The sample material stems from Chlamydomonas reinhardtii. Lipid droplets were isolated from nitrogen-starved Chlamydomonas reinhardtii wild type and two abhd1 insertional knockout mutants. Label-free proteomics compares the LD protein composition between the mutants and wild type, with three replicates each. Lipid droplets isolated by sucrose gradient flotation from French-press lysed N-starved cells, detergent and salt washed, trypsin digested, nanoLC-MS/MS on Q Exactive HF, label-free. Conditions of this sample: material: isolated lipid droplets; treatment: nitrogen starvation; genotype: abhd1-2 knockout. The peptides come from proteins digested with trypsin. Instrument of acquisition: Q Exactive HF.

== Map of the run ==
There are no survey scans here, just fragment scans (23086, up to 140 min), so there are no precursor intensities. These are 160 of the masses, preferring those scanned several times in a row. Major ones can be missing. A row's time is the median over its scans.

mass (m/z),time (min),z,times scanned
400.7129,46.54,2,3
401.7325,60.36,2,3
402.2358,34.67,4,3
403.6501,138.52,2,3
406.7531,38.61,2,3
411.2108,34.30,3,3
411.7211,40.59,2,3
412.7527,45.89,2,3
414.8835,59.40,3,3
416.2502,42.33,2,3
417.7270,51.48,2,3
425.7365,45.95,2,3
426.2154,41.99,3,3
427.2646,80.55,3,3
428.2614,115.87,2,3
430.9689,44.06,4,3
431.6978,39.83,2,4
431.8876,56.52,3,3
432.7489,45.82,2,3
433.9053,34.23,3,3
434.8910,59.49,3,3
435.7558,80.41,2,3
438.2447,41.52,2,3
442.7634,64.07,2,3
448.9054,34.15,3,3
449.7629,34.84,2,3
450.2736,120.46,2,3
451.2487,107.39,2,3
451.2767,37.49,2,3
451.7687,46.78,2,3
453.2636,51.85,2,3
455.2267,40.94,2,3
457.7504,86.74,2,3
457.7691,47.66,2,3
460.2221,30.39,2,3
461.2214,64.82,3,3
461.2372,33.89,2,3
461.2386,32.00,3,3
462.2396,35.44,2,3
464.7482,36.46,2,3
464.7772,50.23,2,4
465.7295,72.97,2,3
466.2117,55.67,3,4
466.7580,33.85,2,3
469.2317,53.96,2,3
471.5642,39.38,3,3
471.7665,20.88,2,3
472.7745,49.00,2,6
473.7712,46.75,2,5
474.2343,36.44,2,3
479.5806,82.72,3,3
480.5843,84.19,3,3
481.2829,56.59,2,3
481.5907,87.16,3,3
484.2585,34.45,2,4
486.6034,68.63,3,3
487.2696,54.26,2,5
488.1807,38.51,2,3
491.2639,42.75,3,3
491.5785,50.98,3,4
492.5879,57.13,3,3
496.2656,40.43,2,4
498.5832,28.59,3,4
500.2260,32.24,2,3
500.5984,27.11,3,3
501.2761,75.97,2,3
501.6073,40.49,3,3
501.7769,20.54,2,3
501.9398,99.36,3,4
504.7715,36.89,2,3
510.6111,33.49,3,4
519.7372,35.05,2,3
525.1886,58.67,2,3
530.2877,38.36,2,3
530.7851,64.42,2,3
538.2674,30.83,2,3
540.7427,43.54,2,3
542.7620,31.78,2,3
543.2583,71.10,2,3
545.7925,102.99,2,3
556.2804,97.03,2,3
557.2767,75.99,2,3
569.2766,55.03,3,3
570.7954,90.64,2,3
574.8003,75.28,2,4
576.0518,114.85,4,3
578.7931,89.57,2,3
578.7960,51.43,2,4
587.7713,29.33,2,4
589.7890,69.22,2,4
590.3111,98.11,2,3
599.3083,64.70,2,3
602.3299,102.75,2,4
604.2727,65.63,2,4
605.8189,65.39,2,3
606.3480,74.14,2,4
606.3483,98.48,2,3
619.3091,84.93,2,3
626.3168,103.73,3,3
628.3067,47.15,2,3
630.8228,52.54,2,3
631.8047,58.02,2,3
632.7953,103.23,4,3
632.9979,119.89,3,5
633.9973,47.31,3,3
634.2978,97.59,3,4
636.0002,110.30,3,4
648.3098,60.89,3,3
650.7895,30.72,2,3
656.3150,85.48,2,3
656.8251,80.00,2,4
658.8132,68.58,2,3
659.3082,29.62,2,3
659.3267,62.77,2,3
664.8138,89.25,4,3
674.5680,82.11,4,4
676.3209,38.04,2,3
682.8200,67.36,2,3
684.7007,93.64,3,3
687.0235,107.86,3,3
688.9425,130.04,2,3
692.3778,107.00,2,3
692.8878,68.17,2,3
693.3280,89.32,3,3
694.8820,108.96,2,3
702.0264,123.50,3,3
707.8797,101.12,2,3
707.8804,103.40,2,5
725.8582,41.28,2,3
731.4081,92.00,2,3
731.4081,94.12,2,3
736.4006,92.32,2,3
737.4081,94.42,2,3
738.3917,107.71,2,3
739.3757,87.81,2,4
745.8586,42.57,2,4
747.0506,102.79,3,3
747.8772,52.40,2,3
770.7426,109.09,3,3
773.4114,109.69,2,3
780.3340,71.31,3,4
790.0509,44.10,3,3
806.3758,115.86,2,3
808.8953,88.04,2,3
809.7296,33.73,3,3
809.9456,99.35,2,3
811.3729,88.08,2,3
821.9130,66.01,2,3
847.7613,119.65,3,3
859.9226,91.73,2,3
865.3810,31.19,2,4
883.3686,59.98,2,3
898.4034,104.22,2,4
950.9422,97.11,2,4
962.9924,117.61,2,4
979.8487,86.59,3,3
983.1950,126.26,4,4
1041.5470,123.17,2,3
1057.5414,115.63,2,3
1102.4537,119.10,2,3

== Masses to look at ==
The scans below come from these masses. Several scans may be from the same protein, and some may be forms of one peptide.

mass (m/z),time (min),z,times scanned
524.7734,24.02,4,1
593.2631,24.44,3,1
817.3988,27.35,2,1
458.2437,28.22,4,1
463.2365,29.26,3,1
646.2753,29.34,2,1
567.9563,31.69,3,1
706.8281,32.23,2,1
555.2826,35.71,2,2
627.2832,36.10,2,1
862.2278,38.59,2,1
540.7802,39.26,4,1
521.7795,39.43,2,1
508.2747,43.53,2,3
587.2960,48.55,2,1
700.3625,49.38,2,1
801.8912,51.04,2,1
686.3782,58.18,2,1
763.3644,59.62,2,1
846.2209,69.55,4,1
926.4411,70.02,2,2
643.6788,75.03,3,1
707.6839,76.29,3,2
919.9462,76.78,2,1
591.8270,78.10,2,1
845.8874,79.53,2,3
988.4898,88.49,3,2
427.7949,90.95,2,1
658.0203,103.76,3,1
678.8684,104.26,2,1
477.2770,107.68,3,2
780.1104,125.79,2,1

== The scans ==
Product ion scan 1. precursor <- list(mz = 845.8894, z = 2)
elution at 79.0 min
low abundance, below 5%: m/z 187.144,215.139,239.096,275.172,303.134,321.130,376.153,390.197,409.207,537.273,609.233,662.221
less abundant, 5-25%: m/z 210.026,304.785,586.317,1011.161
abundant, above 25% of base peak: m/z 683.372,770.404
Possible identities: none found

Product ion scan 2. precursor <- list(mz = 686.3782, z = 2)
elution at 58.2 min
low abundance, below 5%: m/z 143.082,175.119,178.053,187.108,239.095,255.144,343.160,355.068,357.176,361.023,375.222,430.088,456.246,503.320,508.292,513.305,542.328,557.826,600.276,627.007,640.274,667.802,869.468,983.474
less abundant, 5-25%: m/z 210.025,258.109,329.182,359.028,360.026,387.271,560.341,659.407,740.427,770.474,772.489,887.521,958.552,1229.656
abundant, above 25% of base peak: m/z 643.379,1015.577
Possible identities:
1) AADVGADLVGKVEK: confident
Assignments: {"y3 +VEK": 375.222, "y4 +K": 503.320, "y5 +G": 560.341, "y6 +V": 659.407, "y7 +L": 772.489, "y8 +D": 887.521, "y9 +A": 958.552, "y10 +G": 1015.577, "y10^2+": 508.292, "y11^2+ +V": 557.826, "y12 +D": 1229.656, "b2 +AA": 143.082, "b3 +D": 258.109, "b4 +V": 357.176, "y5-18": 542.328, "a4": 329.182, "int(ADVG)": 343.160}

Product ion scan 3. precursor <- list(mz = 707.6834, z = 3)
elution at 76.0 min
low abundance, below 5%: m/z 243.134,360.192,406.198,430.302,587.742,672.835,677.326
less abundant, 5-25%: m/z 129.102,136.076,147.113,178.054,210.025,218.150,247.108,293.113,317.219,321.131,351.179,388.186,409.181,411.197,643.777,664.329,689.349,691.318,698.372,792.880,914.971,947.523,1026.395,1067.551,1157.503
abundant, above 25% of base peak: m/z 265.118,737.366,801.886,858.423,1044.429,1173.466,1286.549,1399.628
Possible identities:
1) EYLLEEEQRGGEEEIVAK: confident
Assignments: {"y1 +K": 147.113, "y2 +A": 218.150, "y3 +V": 317.219, "y4 +I": 430.302, "y12^2+": 672.835, "y13^2+ +E": 737.366, "y14^2+ +E": 801.886, "y15^2+ +L": 858.423, "y16^2+ +L": 914.971, "b2 +EY": 293.113, "b3 +L": 406.198, "y1-18": 129.102, "y12-17^2+": 664.329, "y14-18^2+": 792.880, "b3-18": 388.186, "a2": 265.118, "int(LE)": 243.134, "imm. Y": 136.076}

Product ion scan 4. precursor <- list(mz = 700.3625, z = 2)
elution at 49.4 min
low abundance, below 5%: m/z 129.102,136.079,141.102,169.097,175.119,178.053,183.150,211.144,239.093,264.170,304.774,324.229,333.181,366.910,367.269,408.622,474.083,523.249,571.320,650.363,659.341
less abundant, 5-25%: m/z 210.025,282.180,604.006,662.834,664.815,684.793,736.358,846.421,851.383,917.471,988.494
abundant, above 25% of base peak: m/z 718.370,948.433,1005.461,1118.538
Possible identities:
1) APLLGPDGGVSSSSR: confident
Assignments: {"y1 +R": 175.119, "y5": 523.249, "y8 +GGV": 736.358, "y9 +D": 851.383, "y10 +P": 948.433, "y11 +G": 1005.461, "y12 +L": 1118.538, "b2 +AP": 169.097, "b3 +L": 282.180, "b3-18": 264.170, "a2": 141.102, "int(PL-28)": 183.150, "int(PL)": 211.144, "int(PLL)": 324.229}

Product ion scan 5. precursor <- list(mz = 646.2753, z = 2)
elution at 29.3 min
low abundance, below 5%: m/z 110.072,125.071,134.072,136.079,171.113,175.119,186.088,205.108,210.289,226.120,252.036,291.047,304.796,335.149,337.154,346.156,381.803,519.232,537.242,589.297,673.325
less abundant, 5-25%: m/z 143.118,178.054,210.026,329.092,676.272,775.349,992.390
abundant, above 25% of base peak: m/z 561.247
Possible identities:
1) AVEGC[Carbamidomethyl]VDPEC[Carbamidomethyl]R: confident
Assignments: {"y1 +R": 175.119, "y2 +C[Carbamidomethyl]": 335.149, "y4 +PE": 561.247, "y5 +D": 676.272, "y6 +V": 775.349, "y8 +GC[Carbamidomethyl]": 992.390, "b2 +AV": 171.113, "a2": 143.118}

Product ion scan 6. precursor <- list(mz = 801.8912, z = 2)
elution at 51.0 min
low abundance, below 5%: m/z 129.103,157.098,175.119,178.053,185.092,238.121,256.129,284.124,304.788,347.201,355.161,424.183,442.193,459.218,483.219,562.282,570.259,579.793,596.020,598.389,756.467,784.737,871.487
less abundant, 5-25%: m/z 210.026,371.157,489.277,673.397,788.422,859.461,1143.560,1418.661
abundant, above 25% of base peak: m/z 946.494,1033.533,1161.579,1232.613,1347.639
Possible identities:
1) SPADAQSSADAIAATAR: confident
Assignments: {"y1 +R": 175.119, "y3 +TA": 347.201, "y5 +AA": 489.277, "y7 +AI": 673.397, "y8 +D": 788.422, "y9 +A": 859.461, "y10 +S": 946.494, "y11 +S": 1033.533, "y12 +Q": 1161.579, "y13 +A": 1232.613, "y14 +D": 1347.639, "y15 +A": 1418.661, "b2 +SP": 185.092, "b3 +A": 256.129, "b4 +D": 371.157, "b5 +A": 442.193, "b6 +Q": 570.259, "y12-18": 1143.560, "b3-18": 238.121, "b5-18": 424.183, "a2": 157.098, "int(PAD)": 284.124, "int(PADA)": 355.161, "int(PADAQ)": 483.219}

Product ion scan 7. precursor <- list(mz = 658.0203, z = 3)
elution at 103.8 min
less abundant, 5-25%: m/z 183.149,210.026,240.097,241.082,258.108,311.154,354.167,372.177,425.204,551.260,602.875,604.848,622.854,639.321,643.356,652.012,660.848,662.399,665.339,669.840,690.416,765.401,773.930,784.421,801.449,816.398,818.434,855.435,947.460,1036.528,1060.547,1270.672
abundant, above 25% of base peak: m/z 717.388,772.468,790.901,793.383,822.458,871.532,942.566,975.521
Possible identities:
1) QEAPLITDRFNALEQVK: probable
Assignments: {"y7": 801.449, "y11^2+": 660.848, "y12^2+ +I": 717.388, "y13^2+ +L": 773.930, "y14^2+ +P": 822.458, "b2 +QE": 258.108, "y7-17": 784.421, "b2-18": 240.097, "b2-17": 241.082, "b12-18^2+": 669.840, "b14-18^2+": 790.901, "b15-17^2+": 855.435, "p-18^3+": 652.012}

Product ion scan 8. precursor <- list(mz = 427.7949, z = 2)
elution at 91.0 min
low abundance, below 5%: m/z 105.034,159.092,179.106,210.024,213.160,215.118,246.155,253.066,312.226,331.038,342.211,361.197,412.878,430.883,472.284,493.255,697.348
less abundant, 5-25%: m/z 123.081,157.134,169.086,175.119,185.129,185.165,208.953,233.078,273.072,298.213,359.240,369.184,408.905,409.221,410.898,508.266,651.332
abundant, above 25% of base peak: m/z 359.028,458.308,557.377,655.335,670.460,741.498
Possible identities:
1) LALVVLAR: confident
Assignments: {"y1 +R": 175.119, "y2 +A": 246.155, "y3 +L": 359.240, "y4 +V": 458.308, "y5 +V": 557.377, "y6 +L": 670.460, "y7 +A": 741.498, "b2 +LA": 185.129, "b3 +L": 298.213, "y3-17": 342.211, "a2": 157.134, "int(LV-28)": 185.165, "int(LV)": 213.160, "int(LVV)": 312.226}

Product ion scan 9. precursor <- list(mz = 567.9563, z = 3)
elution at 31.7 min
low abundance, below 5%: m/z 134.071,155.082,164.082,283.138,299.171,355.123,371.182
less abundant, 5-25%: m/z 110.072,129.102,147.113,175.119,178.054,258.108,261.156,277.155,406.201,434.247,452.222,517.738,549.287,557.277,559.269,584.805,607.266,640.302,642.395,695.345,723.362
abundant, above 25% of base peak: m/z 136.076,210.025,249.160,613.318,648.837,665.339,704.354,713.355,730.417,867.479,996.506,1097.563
Possible identities:
1) YIEAGATEHARELGGK: confident
Assignments: {"y1 +K": 147.113, "y3 +GG": 261.156, "y7": 730.417, "y8 +H": 867.479, "y8^2+": 434.247, "y9 +E": 996.506, "y10 +T": 1097.563, "y10^2+": 549.287, "y11^2+ +A": 584.805, "y12^2+ +G": 613.318, "y13^2+ +A": 648.837, "y14^2+ +E": 713.355, "b2 +YI": 277.155, "b3 +E": 406.201, "y1-18": 129.102, "y14-18^2+": 704.354, "a2": 249.160, "int(EAG)": 258.108, "imm. H": 110.072, "imm. Y": 136.076}

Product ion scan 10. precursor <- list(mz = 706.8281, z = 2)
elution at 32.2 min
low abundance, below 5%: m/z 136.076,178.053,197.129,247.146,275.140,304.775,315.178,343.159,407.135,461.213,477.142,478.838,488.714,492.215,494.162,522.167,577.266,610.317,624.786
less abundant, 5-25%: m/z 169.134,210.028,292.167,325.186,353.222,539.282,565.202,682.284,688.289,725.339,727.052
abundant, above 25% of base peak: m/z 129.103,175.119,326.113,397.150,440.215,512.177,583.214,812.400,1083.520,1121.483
Possible identities:
1) YKPVQDVADAC[Trioxidation]R: probable
Assignments: {"y1 +R": 175.119, "y2 +C[Trioxidation]": 326.113, "y3 +A": 397.150, "y4 +D": 512.177, "y5 +A": 583.214, "y6 +V": 682.284, "y10": 1121.483, "b2 +YK": 292.167, "y4-18": 494.162, "y5-18": 565.202, "b2-17": 275.140, "int(PV-28)": 169.134, "int(PV)": 197.129, "int(PVQ)": 325.186, "int(VQD)": 343.159, "int(PVQD)": 440.215, "int(PVQDV)": 539.282, "int(PVQDVA)": 610.317, "imm. Y": 136.076}

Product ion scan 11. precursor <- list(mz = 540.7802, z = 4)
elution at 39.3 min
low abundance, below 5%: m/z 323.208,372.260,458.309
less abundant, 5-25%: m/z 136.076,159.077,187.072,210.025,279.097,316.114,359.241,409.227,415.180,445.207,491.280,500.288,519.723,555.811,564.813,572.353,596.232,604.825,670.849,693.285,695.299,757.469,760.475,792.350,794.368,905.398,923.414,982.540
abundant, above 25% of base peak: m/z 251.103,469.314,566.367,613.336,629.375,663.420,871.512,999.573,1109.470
Possible identities:
1) DAEVVEEEHAPPPPPPPPKK: confident
Assignments: {"y3 +PKK": 372.260, "y4 +P": 469.314, "y5 +P": 566.367, "y6 +P": 663.420, "y7 +P": 760.475, "b2 +DA": 187.072, "b3 +E": 316.114, "b4 +V": 415.180, "b9^2+": 519.723, "b10 +A": 1109.470, "a2": 159.077, "int(PPK)": 323.208}

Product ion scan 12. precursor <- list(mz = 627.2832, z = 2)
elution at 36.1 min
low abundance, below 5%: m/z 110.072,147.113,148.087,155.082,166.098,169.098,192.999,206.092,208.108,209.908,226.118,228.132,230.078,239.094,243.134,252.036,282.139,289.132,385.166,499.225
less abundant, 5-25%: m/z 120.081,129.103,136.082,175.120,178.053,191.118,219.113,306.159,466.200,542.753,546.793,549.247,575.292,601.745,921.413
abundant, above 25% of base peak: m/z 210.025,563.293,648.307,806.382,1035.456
Possible identities:
1) FANDGTVNEMR: confident
Assignments: {"y1 +R": 175.120, "y2 +M": 306.159, "y4 +NE": 549.247, "y7 +GTV": 806.382, "y8 +D": 921.413, "y9 +N": 1035.456, "b2 +FA": 219.113, "y2-17": 289.132, "a2": 191.118, "int(ND)": 230.078, "imm. F": 120.081}

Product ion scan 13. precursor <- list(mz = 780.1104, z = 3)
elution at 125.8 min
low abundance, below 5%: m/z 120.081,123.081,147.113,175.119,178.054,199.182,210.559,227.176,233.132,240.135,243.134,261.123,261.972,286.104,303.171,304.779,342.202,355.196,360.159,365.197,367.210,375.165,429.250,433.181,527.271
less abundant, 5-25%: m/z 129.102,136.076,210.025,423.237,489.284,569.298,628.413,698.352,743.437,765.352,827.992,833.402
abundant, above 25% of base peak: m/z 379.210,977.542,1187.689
Possible identities:
1) LLDAGVDPKEIPLPHDLLLNR: probable
Assignments: {"y1 +R": 175.119, "y5": 628.413, "y6 +D": 743.437, "y8 +PH": 977.542, "y8^2+": 489.284, "y10 +PL": 1187.689, "y14^2+": 827.992, "b2 +LL": 227.176, "b3 +D": 342.202, "a2": 199.182, "int(EI)": 243.134, "int(PKE)": 355.196}

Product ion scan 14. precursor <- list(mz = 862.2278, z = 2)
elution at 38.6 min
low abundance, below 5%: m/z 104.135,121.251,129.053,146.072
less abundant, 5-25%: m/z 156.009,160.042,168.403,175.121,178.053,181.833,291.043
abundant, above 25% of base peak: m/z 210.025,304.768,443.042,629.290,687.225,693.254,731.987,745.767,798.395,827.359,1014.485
Possible identities: unassigned

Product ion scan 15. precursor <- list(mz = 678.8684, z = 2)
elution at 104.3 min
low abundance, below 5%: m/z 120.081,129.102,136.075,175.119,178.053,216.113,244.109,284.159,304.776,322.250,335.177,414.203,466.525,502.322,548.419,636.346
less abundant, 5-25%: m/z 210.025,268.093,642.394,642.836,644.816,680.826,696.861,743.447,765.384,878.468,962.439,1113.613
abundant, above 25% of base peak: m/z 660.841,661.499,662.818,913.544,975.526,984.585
Possible identities:
1) GWEAGITPGSIIR: confident
Assignments: {"y1 +R": 175.119, "y6": 642.394, "y7 +T": 743.447, "y9 +GI": 913.544, "y10 +A": 984.585, "y11 +E": 1113.613, "b2 +GW": 244.109, "a2": 216.113}

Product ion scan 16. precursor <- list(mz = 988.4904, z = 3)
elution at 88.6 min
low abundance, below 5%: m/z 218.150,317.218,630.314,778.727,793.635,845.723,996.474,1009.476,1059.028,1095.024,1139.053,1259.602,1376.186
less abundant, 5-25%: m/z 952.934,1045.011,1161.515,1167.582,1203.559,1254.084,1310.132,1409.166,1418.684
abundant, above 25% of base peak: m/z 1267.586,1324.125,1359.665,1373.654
Possible identities:
1) VLSSQN[Deamidated]GREYLLEEEQRGGEEEIVAK: possible
Assignments: {"y2 +AK": 218.150, "y3 +V": 317.218, "y20^2+": 1167.582, "b6": 630.314, "b22^2+": 1267.586, "b23^2+ +I": 1324.125, "b24^2+ +V": 1373.654, "b25^2+ +A": 1409.166}

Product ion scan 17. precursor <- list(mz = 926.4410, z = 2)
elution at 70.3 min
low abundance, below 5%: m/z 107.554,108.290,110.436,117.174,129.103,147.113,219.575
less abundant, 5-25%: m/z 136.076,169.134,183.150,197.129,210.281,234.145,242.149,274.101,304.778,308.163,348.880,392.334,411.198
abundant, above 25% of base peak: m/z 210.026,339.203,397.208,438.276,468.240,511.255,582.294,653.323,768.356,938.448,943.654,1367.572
Possible identities:
1) VPLQEEM[Oxidation]AGLDAANYSK: confident
Assignments: {"y1 +K": 147.113, "y2 +S": 234.145, "y3 +Y": 397.208, "y4 +N": 511.255, "y5 +A": 582.294, "y6 +A": 653.323, "y7 +D": 768.356, "y9 +GL": 938.448, "b2 +VP": 197.129, "b4 +LQ": 438.276, "y1-18": 129.103, "a2": 169.134, "int(LQ)": 242.149, "int(PLQ)": 339.203, "imm. Y": 136.076}

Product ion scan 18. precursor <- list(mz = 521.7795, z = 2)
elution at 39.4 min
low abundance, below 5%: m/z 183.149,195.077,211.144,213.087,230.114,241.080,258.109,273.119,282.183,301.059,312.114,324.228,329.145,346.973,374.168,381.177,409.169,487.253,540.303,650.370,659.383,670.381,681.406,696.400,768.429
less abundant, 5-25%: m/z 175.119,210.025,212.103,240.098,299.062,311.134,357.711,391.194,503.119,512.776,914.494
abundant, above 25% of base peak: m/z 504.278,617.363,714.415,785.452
Possible identities:
1) QEAPLITDR: confident
Assignments: {"y1 +R": 175.119, "y3 +TD": 391.194, "y4 +I": 504.278, "y5 +L": 617.363, "y6 +P": 714.415, "y6^2+": 357.711, "y7 +A": 785.452, "y8 +E": 914.494, "b2 +QE": 258.109, "b3 +A": 329.145, "y2-17": 273.119, "y3-17": 374.168, "y4-17": 487.253, "y6-18": 696.400, "y7-17": 768.429, "b2-18": 240.098, "b2-17": 241.080, "b3-18": 311.134, "b4-17": 409.169, "a2": 230.114, "p-18^2+": 512.776, "int(PL-28)": 183.149, "int(PL)": 211.144, "int(APL)": 282.183, "int(PLI)": 324.228, "int(PLITD)": 540.303}

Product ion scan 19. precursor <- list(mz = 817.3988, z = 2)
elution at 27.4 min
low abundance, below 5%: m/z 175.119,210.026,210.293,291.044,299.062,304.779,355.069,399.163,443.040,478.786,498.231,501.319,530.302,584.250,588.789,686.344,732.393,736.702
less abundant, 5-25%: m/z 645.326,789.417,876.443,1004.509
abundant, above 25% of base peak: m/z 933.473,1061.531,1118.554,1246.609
Possible identities:
1) VGSGSGAGGAGSGSGSGGVLR: confident
Assignments: {"y1 +R": 175.119, "y5": 501.319, "y8 +SGS": 732.393, "y9 +G": 789.417, "y10 +S": 876.443, "y11 +G": 933.473, "y12 +A": 1004.509, "y13 +G": 1061.531, "y14 +G": 1118.554, "y16 +GA": 1246.609, "b7-18": 498.231}

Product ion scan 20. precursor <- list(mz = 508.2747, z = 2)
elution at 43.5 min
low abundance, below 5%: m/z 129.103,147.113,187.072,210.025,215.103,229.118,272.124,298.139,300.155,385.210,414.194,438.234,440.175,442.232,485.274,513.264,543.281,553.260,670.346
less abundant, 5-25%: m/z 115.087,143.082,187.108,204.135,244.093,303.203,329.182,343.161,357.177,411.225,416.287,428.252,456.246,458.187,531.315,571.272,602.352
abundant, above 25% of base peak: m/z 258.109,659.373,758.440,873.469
Compared with scan 2, this peptide measures about 356.21 Da lighter. Shared peaks include scan 2's b2, b3 and b4. Moved by the same mass: scan 2's y4 to 147.113 (y1 here), y5 to 204.135 (y2 here), y6 to 303.203 (y3 here), y7 to 416.287 (y4 here), y8 to 531.315 (y5 here).
Possible identities:
1) AADVGADLVGK: confident
Assignments: {"y1 +K": 147.113, "y2 +G": 204.135, "y3 +V": 303.203, "y4 +L": 416.287, "y5 +D": 531.315, "y6 +A": 602.352, "y7 +G": 659.373, "y8 +V": 758.440, "y9 +D": 873.469, "b2 +AA": 143.082, "b3 +D": 258.109, "b4 +V": 357.177, "b5 +G": 414.194, "y1-18": 129.103, "y2-17": 187.108, "a2": 115.087, "a4": 329.182, "int(AD)": 187.072, "int(DV)": 215.103, "int(DL)": 229.118, "int(GAD)": 244.093, "int(DVG)": 272.124, "int(ADL)": 300.155, "int(ADVG)": 343.161, "int(DLVG)": 385.210}

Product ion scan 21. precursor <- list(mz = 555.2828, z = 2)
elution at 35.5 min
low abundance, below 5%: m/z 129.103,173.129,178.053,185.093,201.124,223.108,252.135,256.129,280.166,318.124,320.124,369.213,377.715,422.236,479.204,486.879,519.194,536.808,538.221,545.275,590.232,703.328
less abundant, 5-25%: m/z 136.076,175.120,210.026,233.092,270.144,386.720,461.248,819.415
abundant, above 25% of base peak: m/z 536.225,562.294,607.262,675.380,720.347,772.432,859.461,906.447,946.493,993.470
Possible identities:
1) YSSPLTSQAR: confident
Assignments: {"y1 +R": 175.120, "y4 +SQA": 461.248, "y5 +T": 562.294, "y6 +L": 675.380, "y7 +P": 772.432, "y7^2+": 386.720, "y8 +S": 859.461, "y9 +S": 946.493, "y5-17": 545.275, "y7-18^2+": 377.715, "b2-18": 233.092, "b3-18": 320.124, "a2": 223.108, "int(SP)": 185.093, "imm. Y": 136.076}
Apparently also in the isolation window: ISSVLAGGSC[Carbamidomethyl]R (2+), giving b2 201.124, y4 479.204, y5 536.225, y6 607.262, y7 720.347, y8 819.415, y9 906.447

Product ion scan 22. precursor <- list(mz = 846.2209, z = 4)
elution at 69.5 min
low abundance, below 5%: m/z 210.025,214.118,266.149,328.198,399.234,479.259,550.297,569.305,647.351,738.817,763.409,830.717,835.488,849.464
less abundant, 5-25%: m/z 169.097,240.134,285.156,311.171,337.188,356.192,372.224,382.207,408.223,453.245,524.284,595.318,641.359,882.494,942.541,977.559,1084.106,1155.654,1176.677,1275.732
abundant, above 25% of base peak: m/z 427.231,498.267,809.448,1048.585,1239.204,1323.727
Possible identities:
1) AAAAAAAAPAPAPAAAAAAAPKPVADVKPAAPAPATPAGK: probable
Assignments: {"y4": 372.224, "y7 +PAT": 641.359, "y9 +PA": 809.448, "y12 +PAA": 1048.585, "y13 +K": 1176.677, "y14 +V": 1275.732, "y21^2+": 977.559, "y24^2+ +AAA": 1084.106, "y28^2+": 1239.204, "y30^3+ +PA": 882.494, "b3 +AAA": 214.118, "b4 +A": 285.156, "b5 +A": 356.192, "b6 +A": 427.231, "b7 +A": 498.267, "b8 +A": 569.305, "a5": 328.198, "a6": 399.234, "int(AP)": 169.097, "int(AAP)": 240.134, "int(PAP)": 266.149, "int(AAAP)": 311.171, "int(APAP)": 337.188, "int(PAAAA)": 382.207, "int(PAPAA)": 408.223, "int(PAAAAA)": 453.245, "int(PAPAAA)": 479.259}

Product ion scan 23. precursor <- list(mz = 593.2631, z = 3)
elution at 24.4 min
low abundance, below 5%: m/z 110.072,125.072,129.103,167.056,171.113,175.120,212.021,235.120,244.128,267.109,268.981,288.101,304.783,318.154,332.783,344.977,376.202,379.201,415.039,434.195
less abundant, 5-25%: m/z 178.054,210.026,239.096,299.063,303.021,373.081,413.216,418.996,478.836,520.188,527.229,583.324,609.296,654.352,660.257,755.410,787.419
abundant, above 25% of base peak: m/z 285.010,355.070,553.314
Possible identities:
1) M[Oxidation]M[Oxidation]GPAASDTETAAVHEK: probable
Assignments: {"y3 +HEK": 413.216, "y5 +AV": 583.324, "y6 +A": 654.352, "y7 +T": 755.410, "b5": 520.188, "y1-18": 129.103, "b3-64": 288.101, "b6-64": 527.229, "b7-18": 660.257, "imm. H": 110.072}

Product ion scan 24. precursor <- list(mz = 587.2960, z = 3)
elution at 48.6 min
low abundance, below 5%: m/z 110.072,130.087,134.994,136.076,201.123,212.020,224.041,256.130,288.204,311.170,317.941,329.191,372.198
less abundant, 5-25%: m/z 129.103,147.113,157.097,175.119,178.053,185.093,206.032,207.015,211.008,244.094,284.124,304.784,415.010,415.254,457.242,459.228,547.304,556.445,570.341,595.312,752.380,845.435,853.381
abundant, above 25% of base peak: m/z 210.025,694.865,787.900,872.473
Possible identities:
1) SPADAQSSADAIAATARR via the M+1 peak: probable
Assignments: {"y1 +R": 175.119, "y8^2+": 415.254, "y12^2+": 595.312, "y14^2+ +AQ": 694.865, "y15^2+ +D": 752.380, "y16^2+ +A": 787.900, "b2 +SP": 185.093, "b3 +A": 256.130, "a2": 157.097, "int(PAD)": 284.124, "int(TAR)": 329.191}

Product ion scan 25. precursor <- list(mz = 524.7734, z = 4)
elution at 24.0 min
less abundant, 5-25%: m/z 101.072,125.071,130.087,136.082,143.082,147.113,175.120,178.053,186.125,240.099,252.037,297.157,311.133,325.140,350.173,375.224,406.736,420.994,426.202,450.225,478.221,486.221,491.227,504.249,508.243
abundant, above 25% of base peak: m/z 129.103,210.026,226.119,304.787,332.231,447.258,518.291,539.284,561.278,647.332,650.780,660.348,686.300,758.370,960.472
Possible identities:
1) AAPQAELKQQAGQQEADGKK: probable
Assignments: {"y1 +K": 147.113, "y3 +GK": 332.231, "y4 +D": 447.258, "y5 +A": 518.291, "y6 +E": 647.332, "y9 +GQQ": 960.472, "b2 +AA": 143.082, "y1-18": 129.103, "y1-17": 130.087, "y7-17": 758.370, "b2-18": 125.071, "int(APQ)": 297.157, "int(PQAE)": 426.202, "int(PQAEL)": 539.284, "imm. Q": 101.072}

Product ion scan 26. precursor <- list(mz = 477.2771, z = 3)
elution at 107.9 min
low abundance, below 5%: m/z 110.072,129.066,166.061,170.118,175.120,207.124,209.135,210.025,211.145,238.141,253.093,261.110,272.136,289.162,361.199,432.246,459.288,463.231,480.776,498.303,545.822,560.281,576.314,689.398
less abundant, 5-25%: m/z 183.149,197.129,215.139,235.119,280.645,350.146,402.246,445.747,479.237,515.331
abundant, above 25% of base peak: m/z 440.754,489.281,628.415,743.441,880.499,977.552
Compared with scan 13, this peptide measures about 908.50 Da lighter. Recurring here: that scan's y1, y5, y6, y8 and y8^2+.
Possible identities:
1) EIPLPHDLLLNR: confident
Assignments: {"y1 +R": 175.120, "y2 +N": 289.162, "y3 +L": 402.246, "y4 +L": 515.331, "y5 +L": 628.415, "y6 +D": 743.441, "y7 +H": 880.499, "y7^2+": 440.754, "y8 +P": 977.552, "y8^2+": 489.281, "y9^2+ +L": 545.822, "y2-17": 272.136, "y4-17": 498.303, "a2": 215.139, "int(IP-28)": 183.149, "int(PH-28)": 207.124, "int(IP)": 211.145, "int(PH)": 235.119, "int(HD)": 253.093, "int(PHD)": 350.146, "int(LPHD)": 463.231, "int(PLPHD)": 560.281, "int(PHDLL)": 576.314, "int(PHDLLL)": 689.398, "imm. H": 110.072}

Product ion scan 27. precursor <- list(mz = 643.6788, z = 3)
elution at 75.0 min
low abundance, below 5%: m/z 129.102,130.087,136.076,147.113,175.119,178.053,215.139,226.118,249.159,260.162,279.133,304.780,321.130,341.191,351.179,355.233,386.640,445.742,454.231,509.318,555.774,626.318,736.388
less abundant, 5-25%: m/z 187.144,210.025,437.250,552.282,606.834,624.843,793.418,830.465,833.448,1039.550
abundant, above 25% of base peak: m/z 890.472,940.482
Possible identities:
1) AARPITQSDVPGAIDVYR: probable
Assignments: {"y1 +R": 175.119, "y3 +VY": 437.250, "y4 +D": 552.282, "y7 +GAI": 793.418, "y8 +P": 890.472, "y8^2+": 445.742, "b5": 509.318, "b9": 940.482, "b10 +V": 1039.550, "int(IT-28)": 187.144, "int(IT)": 215.139, "int(PGA)": 226.118, "int(PGAID)": 454.231, "imm. Y": 136.076}

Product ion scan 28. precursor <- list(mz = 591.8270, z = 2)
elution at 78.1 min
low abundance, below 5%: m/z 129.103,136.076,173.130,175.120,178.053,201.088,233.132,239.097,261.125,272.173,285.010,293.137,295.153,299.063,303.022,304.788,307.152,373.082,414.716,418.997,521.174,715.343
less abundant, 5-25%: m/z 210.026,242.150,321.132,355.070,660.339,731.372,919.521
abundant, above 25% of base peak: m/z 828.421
Possible identities:
1) AGLLPAGGREEL: probable
Assignments: {"y6": 660.339, "y7 +A": 731.372, "y8 +P": 828.421, "y8^2+": 414.716, "b3 +AGL": 242.150}

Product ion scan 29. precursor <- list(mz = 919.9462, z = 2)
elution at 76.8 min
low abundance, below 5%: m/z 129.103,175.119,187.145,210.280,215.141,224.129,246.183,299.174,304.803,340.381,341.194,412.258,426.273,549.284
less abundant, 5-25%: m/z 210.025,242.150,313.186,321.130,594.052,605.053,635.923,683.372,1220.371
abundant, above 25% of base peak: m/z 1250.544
Possible identities:
1) LQAVLPYDM[Oxidation]DQSTDVK: probable
Assignments: {"y2 +VK": 246.183, "y5 +STD": 549.284, "b2 +LQ": 242.150, "b3 +A": 313.186, "b4 +V": 412.258, "y1-18": 129.103}

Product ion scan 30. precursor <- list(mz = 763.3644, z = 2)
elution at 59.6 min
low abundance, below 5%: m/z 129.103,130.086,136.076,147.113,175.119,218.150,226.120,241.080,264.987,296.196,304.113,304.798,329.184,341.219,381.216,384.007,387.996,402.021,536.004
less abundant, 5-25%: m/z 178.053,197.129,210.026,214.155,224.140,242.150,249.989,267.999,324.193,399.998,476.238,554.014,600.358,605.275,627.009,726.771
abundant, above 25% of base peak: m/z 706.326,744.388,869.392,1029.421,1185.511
Possible identities:
1) QLVGVC[Carbamidomethyl]YTEEEAK: confident
Assignments: {"y1 +K": 147.113, "y2 +A": 218.150, "y4 +EE": 476.238, "y5 +E": 605.275, "y6 +T": 706.326, "y7 +Y": 869.392, "y8 +C[Carbamidomethyl]": 1029.421, "y10 +GV": 1185.511, "b2 +QL": 242.150, "b3 +V": 341.219, "y1-18": 129.103, "y1-17": 130.086, "y3-18": 329.184, "b2-18": 224.140, "b3-17": 324.193, "b4-17": 381.216, "a2": 214.155, "imm. Y": 136.076}

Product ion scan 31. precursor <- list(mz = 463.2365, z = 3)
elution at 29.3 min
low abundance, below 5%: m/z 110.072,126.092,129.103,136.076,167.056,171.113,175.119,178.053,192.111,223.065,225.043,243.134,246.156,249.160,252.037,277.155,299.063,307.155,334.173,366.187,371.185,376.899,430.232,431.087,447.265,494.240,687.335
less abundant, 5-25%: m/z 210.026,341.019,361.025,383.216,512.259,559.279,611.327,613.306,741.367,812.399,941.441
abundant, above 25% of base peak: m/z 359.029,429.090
Possible identities:
1) [Acetyl]-KYIEAGATEHAR: probable
Assignments: {"y1 +R": 175.119, "y2 +A": 246.156, "y3 +H": 383.216, "y3^2+": 192.111, "y4 +E": 512.259, "y5 +T": 613.306, "y5^2+": 307.155, "y7 +GA": 741.367, "y7^2+": 371.185, "y8 +A": 812.399, "y9 +E": 941.441, "b1 +[Acetyl]-K": 171.113, "b2 +Y": 334.173, "b3 +I": 447.265, "y3-17": 366.187, "y4-18": 494.240, "b3-17": 430.232, "b4-17": 559.279, "b6-17": 687.335, "int(IE)": 243.134, "int(YI-28)": 249.160, "int(YI)": 277.155, "imm. H": 110.072, "imm. Y": 136.076}

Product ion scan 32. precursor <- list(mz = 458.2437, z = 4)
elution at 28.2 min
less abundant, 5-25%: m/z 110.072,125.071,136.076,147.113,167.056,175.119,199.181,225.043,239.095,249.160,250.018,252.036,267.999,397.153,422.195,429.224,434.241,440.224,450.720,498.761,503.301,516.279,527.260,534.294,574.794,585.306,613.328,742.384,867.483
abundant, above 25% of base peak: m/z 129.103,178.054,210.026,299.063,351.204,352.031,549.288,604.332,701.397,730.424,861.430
Relative to scan 9, the neutral mass is about 128.10 Da heavier. The peaks in common include scan 9's y1, y7, y8, y8^2+, y10^2+ and y12^2+. Shifted by that mass: that scan's b3 to 534.294 (b4 here).
Possible identities:
1) KYIEAGATEHARELGGK: probable
Assignments: {"y1 +K": 147.113, "y7": 730.424, "y8 +H": 867.483, "y8^2+": 434.241, "y9^2+ +E": 498.761, "y10^2+ +T": 549.288, "y12^2+ +GA": 613.328, "b4": 534.294, "y1-18": 129.103, "b4-18": 516.279, "imm. H": 110.072, "imm. Y": 136.076}

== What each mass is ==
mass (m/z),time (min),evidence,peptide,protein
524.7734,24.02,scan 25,AAPQAELKQQAGQQEADGKK,Nitroreductase domain-containing protein (A0A2K3DBM0)
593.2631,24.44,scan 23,M[Oxidation]M[Oxidation]GPAASDTETAAVHEK,D-lactate dehydrogenase (cytochrome) (A8J2E9)
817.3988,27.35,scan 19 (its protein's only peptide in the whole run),VGSGSGAGGAGSGSGSGGVLR,AAA+ ATPase domain-containing protein (A0A2K3E613) (rests on one peptide)
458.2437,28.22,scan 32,KYIEAGATEHARELGGK,H(+)-exporting diphosphatase (A8J0B0)
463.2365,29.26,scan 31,[Acetyl]-KYIEAGATEHAR,H(+)-exporting diphosphatase (A8J0B0)
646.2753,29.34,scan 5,AVEGC[Carbamidomethyl]VDPEC[Carbamidomethyl]R,Acyl-coenzyme A oxidase (A0A2K3DRX6)
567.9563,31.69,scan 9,YIEAGATEHARELGGK,H(+)-exporting diphosphatase (A8J0B0)
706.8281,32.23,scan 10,YKPVQDVADAC[Trioxidation]R,H(+)-exporting diphosphatase (A8J0B0)
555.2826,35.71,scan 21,YSSPLTSQAR,Acyl-coenzyme A oxidase (A0A2K3DRX6)
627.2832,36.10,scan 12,FANDGTVNEMR,Amt1;1
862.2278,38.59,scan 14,unassigned,-
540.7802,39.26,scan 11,DAEVVEEEHAPPPPPPPPKK,Uncharacterized protein (A8IN92)
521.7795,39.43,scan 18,QEAPLITDR,psbE
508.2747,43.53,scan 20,AADVGADLVGK,H(+)-exporting diphosphatase (A8J0B0)
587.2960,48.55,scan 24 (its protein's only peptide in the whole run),SPADAQSSADAIAATARR via the M+1 peak,Protein phosphatase (A0A2K3DMI8) (rests on one peptide)
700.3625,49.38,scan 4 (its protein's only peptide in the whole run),APLLGPDGGVSSSSR,t-SNARE coiled-coil homology domain-containing protein (A0A2K3E5E3) (rests on one peptide)
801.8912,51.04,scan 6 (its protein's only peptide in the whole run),SPADAQSSADAIAATAR,Protein phosphatase (A0A2K3DMI8) (rests on one peptide)
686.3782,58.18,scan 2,AADVGADLVGKVEK,H(+)-exporting diphosphatase (A8J0B0)
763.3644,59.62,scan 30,QLVGVC[Carbamidomethyl]YTEEEAK,cyc1
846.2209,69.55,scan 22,AAAAAAAAPAPAPAAAAAAAPKPVADVKPAAPAPATPAGK,Uncharacterized protein (A0A2K3DL96)
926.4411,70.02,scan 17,VPLQEEM[Oxidation]AGLDAANYSK,Amt1;1
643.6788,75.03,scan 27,AARPITQSDVPGAIDVYR,Uncharacterized protein (A0A2K3D4K4)
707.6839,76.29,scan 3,EYLLEEEQRGGEEEIVAK,H(+)-exporting diphosphatase (A8J0B0)
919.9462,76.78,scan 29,LQAVLPYDM[Oxidation]DQSTDVK,Dolichyl-diphosphooligosaccharide--protein glycosyltransferase subunit 1 (A0A2K3D477)
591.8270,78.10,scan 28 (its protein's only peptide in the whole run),AGLLPAGGREEL,Wax synthase domain-containing protein (A0A2K3DL69) (rests on one peptide)
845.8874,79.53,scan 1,unassigned,-
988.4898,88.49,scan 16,VLSSQN[Deamidated]GREYLLEEEQRGGEEEIVAK (uncertain),"H(+)-exporting diphosphatase (A8J0B0), if the peptide is right"
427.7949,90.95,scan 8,LALVVLAR,Calcium-dependent protein kinase (A8HSJ3)
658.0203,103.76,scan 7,QEAPLITDRFNALEQVK,psbE
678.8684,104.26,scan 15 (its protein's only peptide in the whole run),GWEAGITPGSIIR,AB hydrolase-1 domain-containing protein (A0A2K3E4S1) (rests on one peptide)
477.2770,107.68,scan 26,EIPLPHDLLLNR,psaA
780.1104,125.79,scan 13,LLDAGVDPKEIPLPHDLLLNR,psaA

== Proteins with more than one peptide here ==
- Scans 2, 3, 9, 10, 20, 31 and 32: 7 peptides of H(+)-exporting diphosphatase (CHLRE_09g394436v5, A8J0B0). These scans cover residues 48-65, 233-246, 419-430 and 686-702 of its 763 residues. Scan 16 may belong here too.
- Scans 5 and 21: 2 peptides of Acyl-coenzyme A oxidase (CHLRE_05g232002v5, A0A2K3DRX6). These scans cover residues 311-320 and 589-599 of its 693 residues.
- Scans 6 and 24: 2 peptides of Protein phosphatase (CHLRE_06g257850v5, A0A2K3DMI8). These scans cover residues 263-280 of its 374 residues.
- Scans 7 and 18: 2 peptides of Cytochrome b559 subunit alpha (psbE, P48268). These scans cover residues 61-77 of its 82 residues.
- Scans 12 and 17: 2 peptides of Ammonium transporter (Amt1;1, Q8RUT6). These scans cover residues 273-283 and 495-511 of its 539 residues.
- Scans 13 and 26: 2 peptides of Photosystem I P700 chlorophyll a apoprotein A1 (psaA, P12154). These scans cover residues 227-247 of its 751 residues.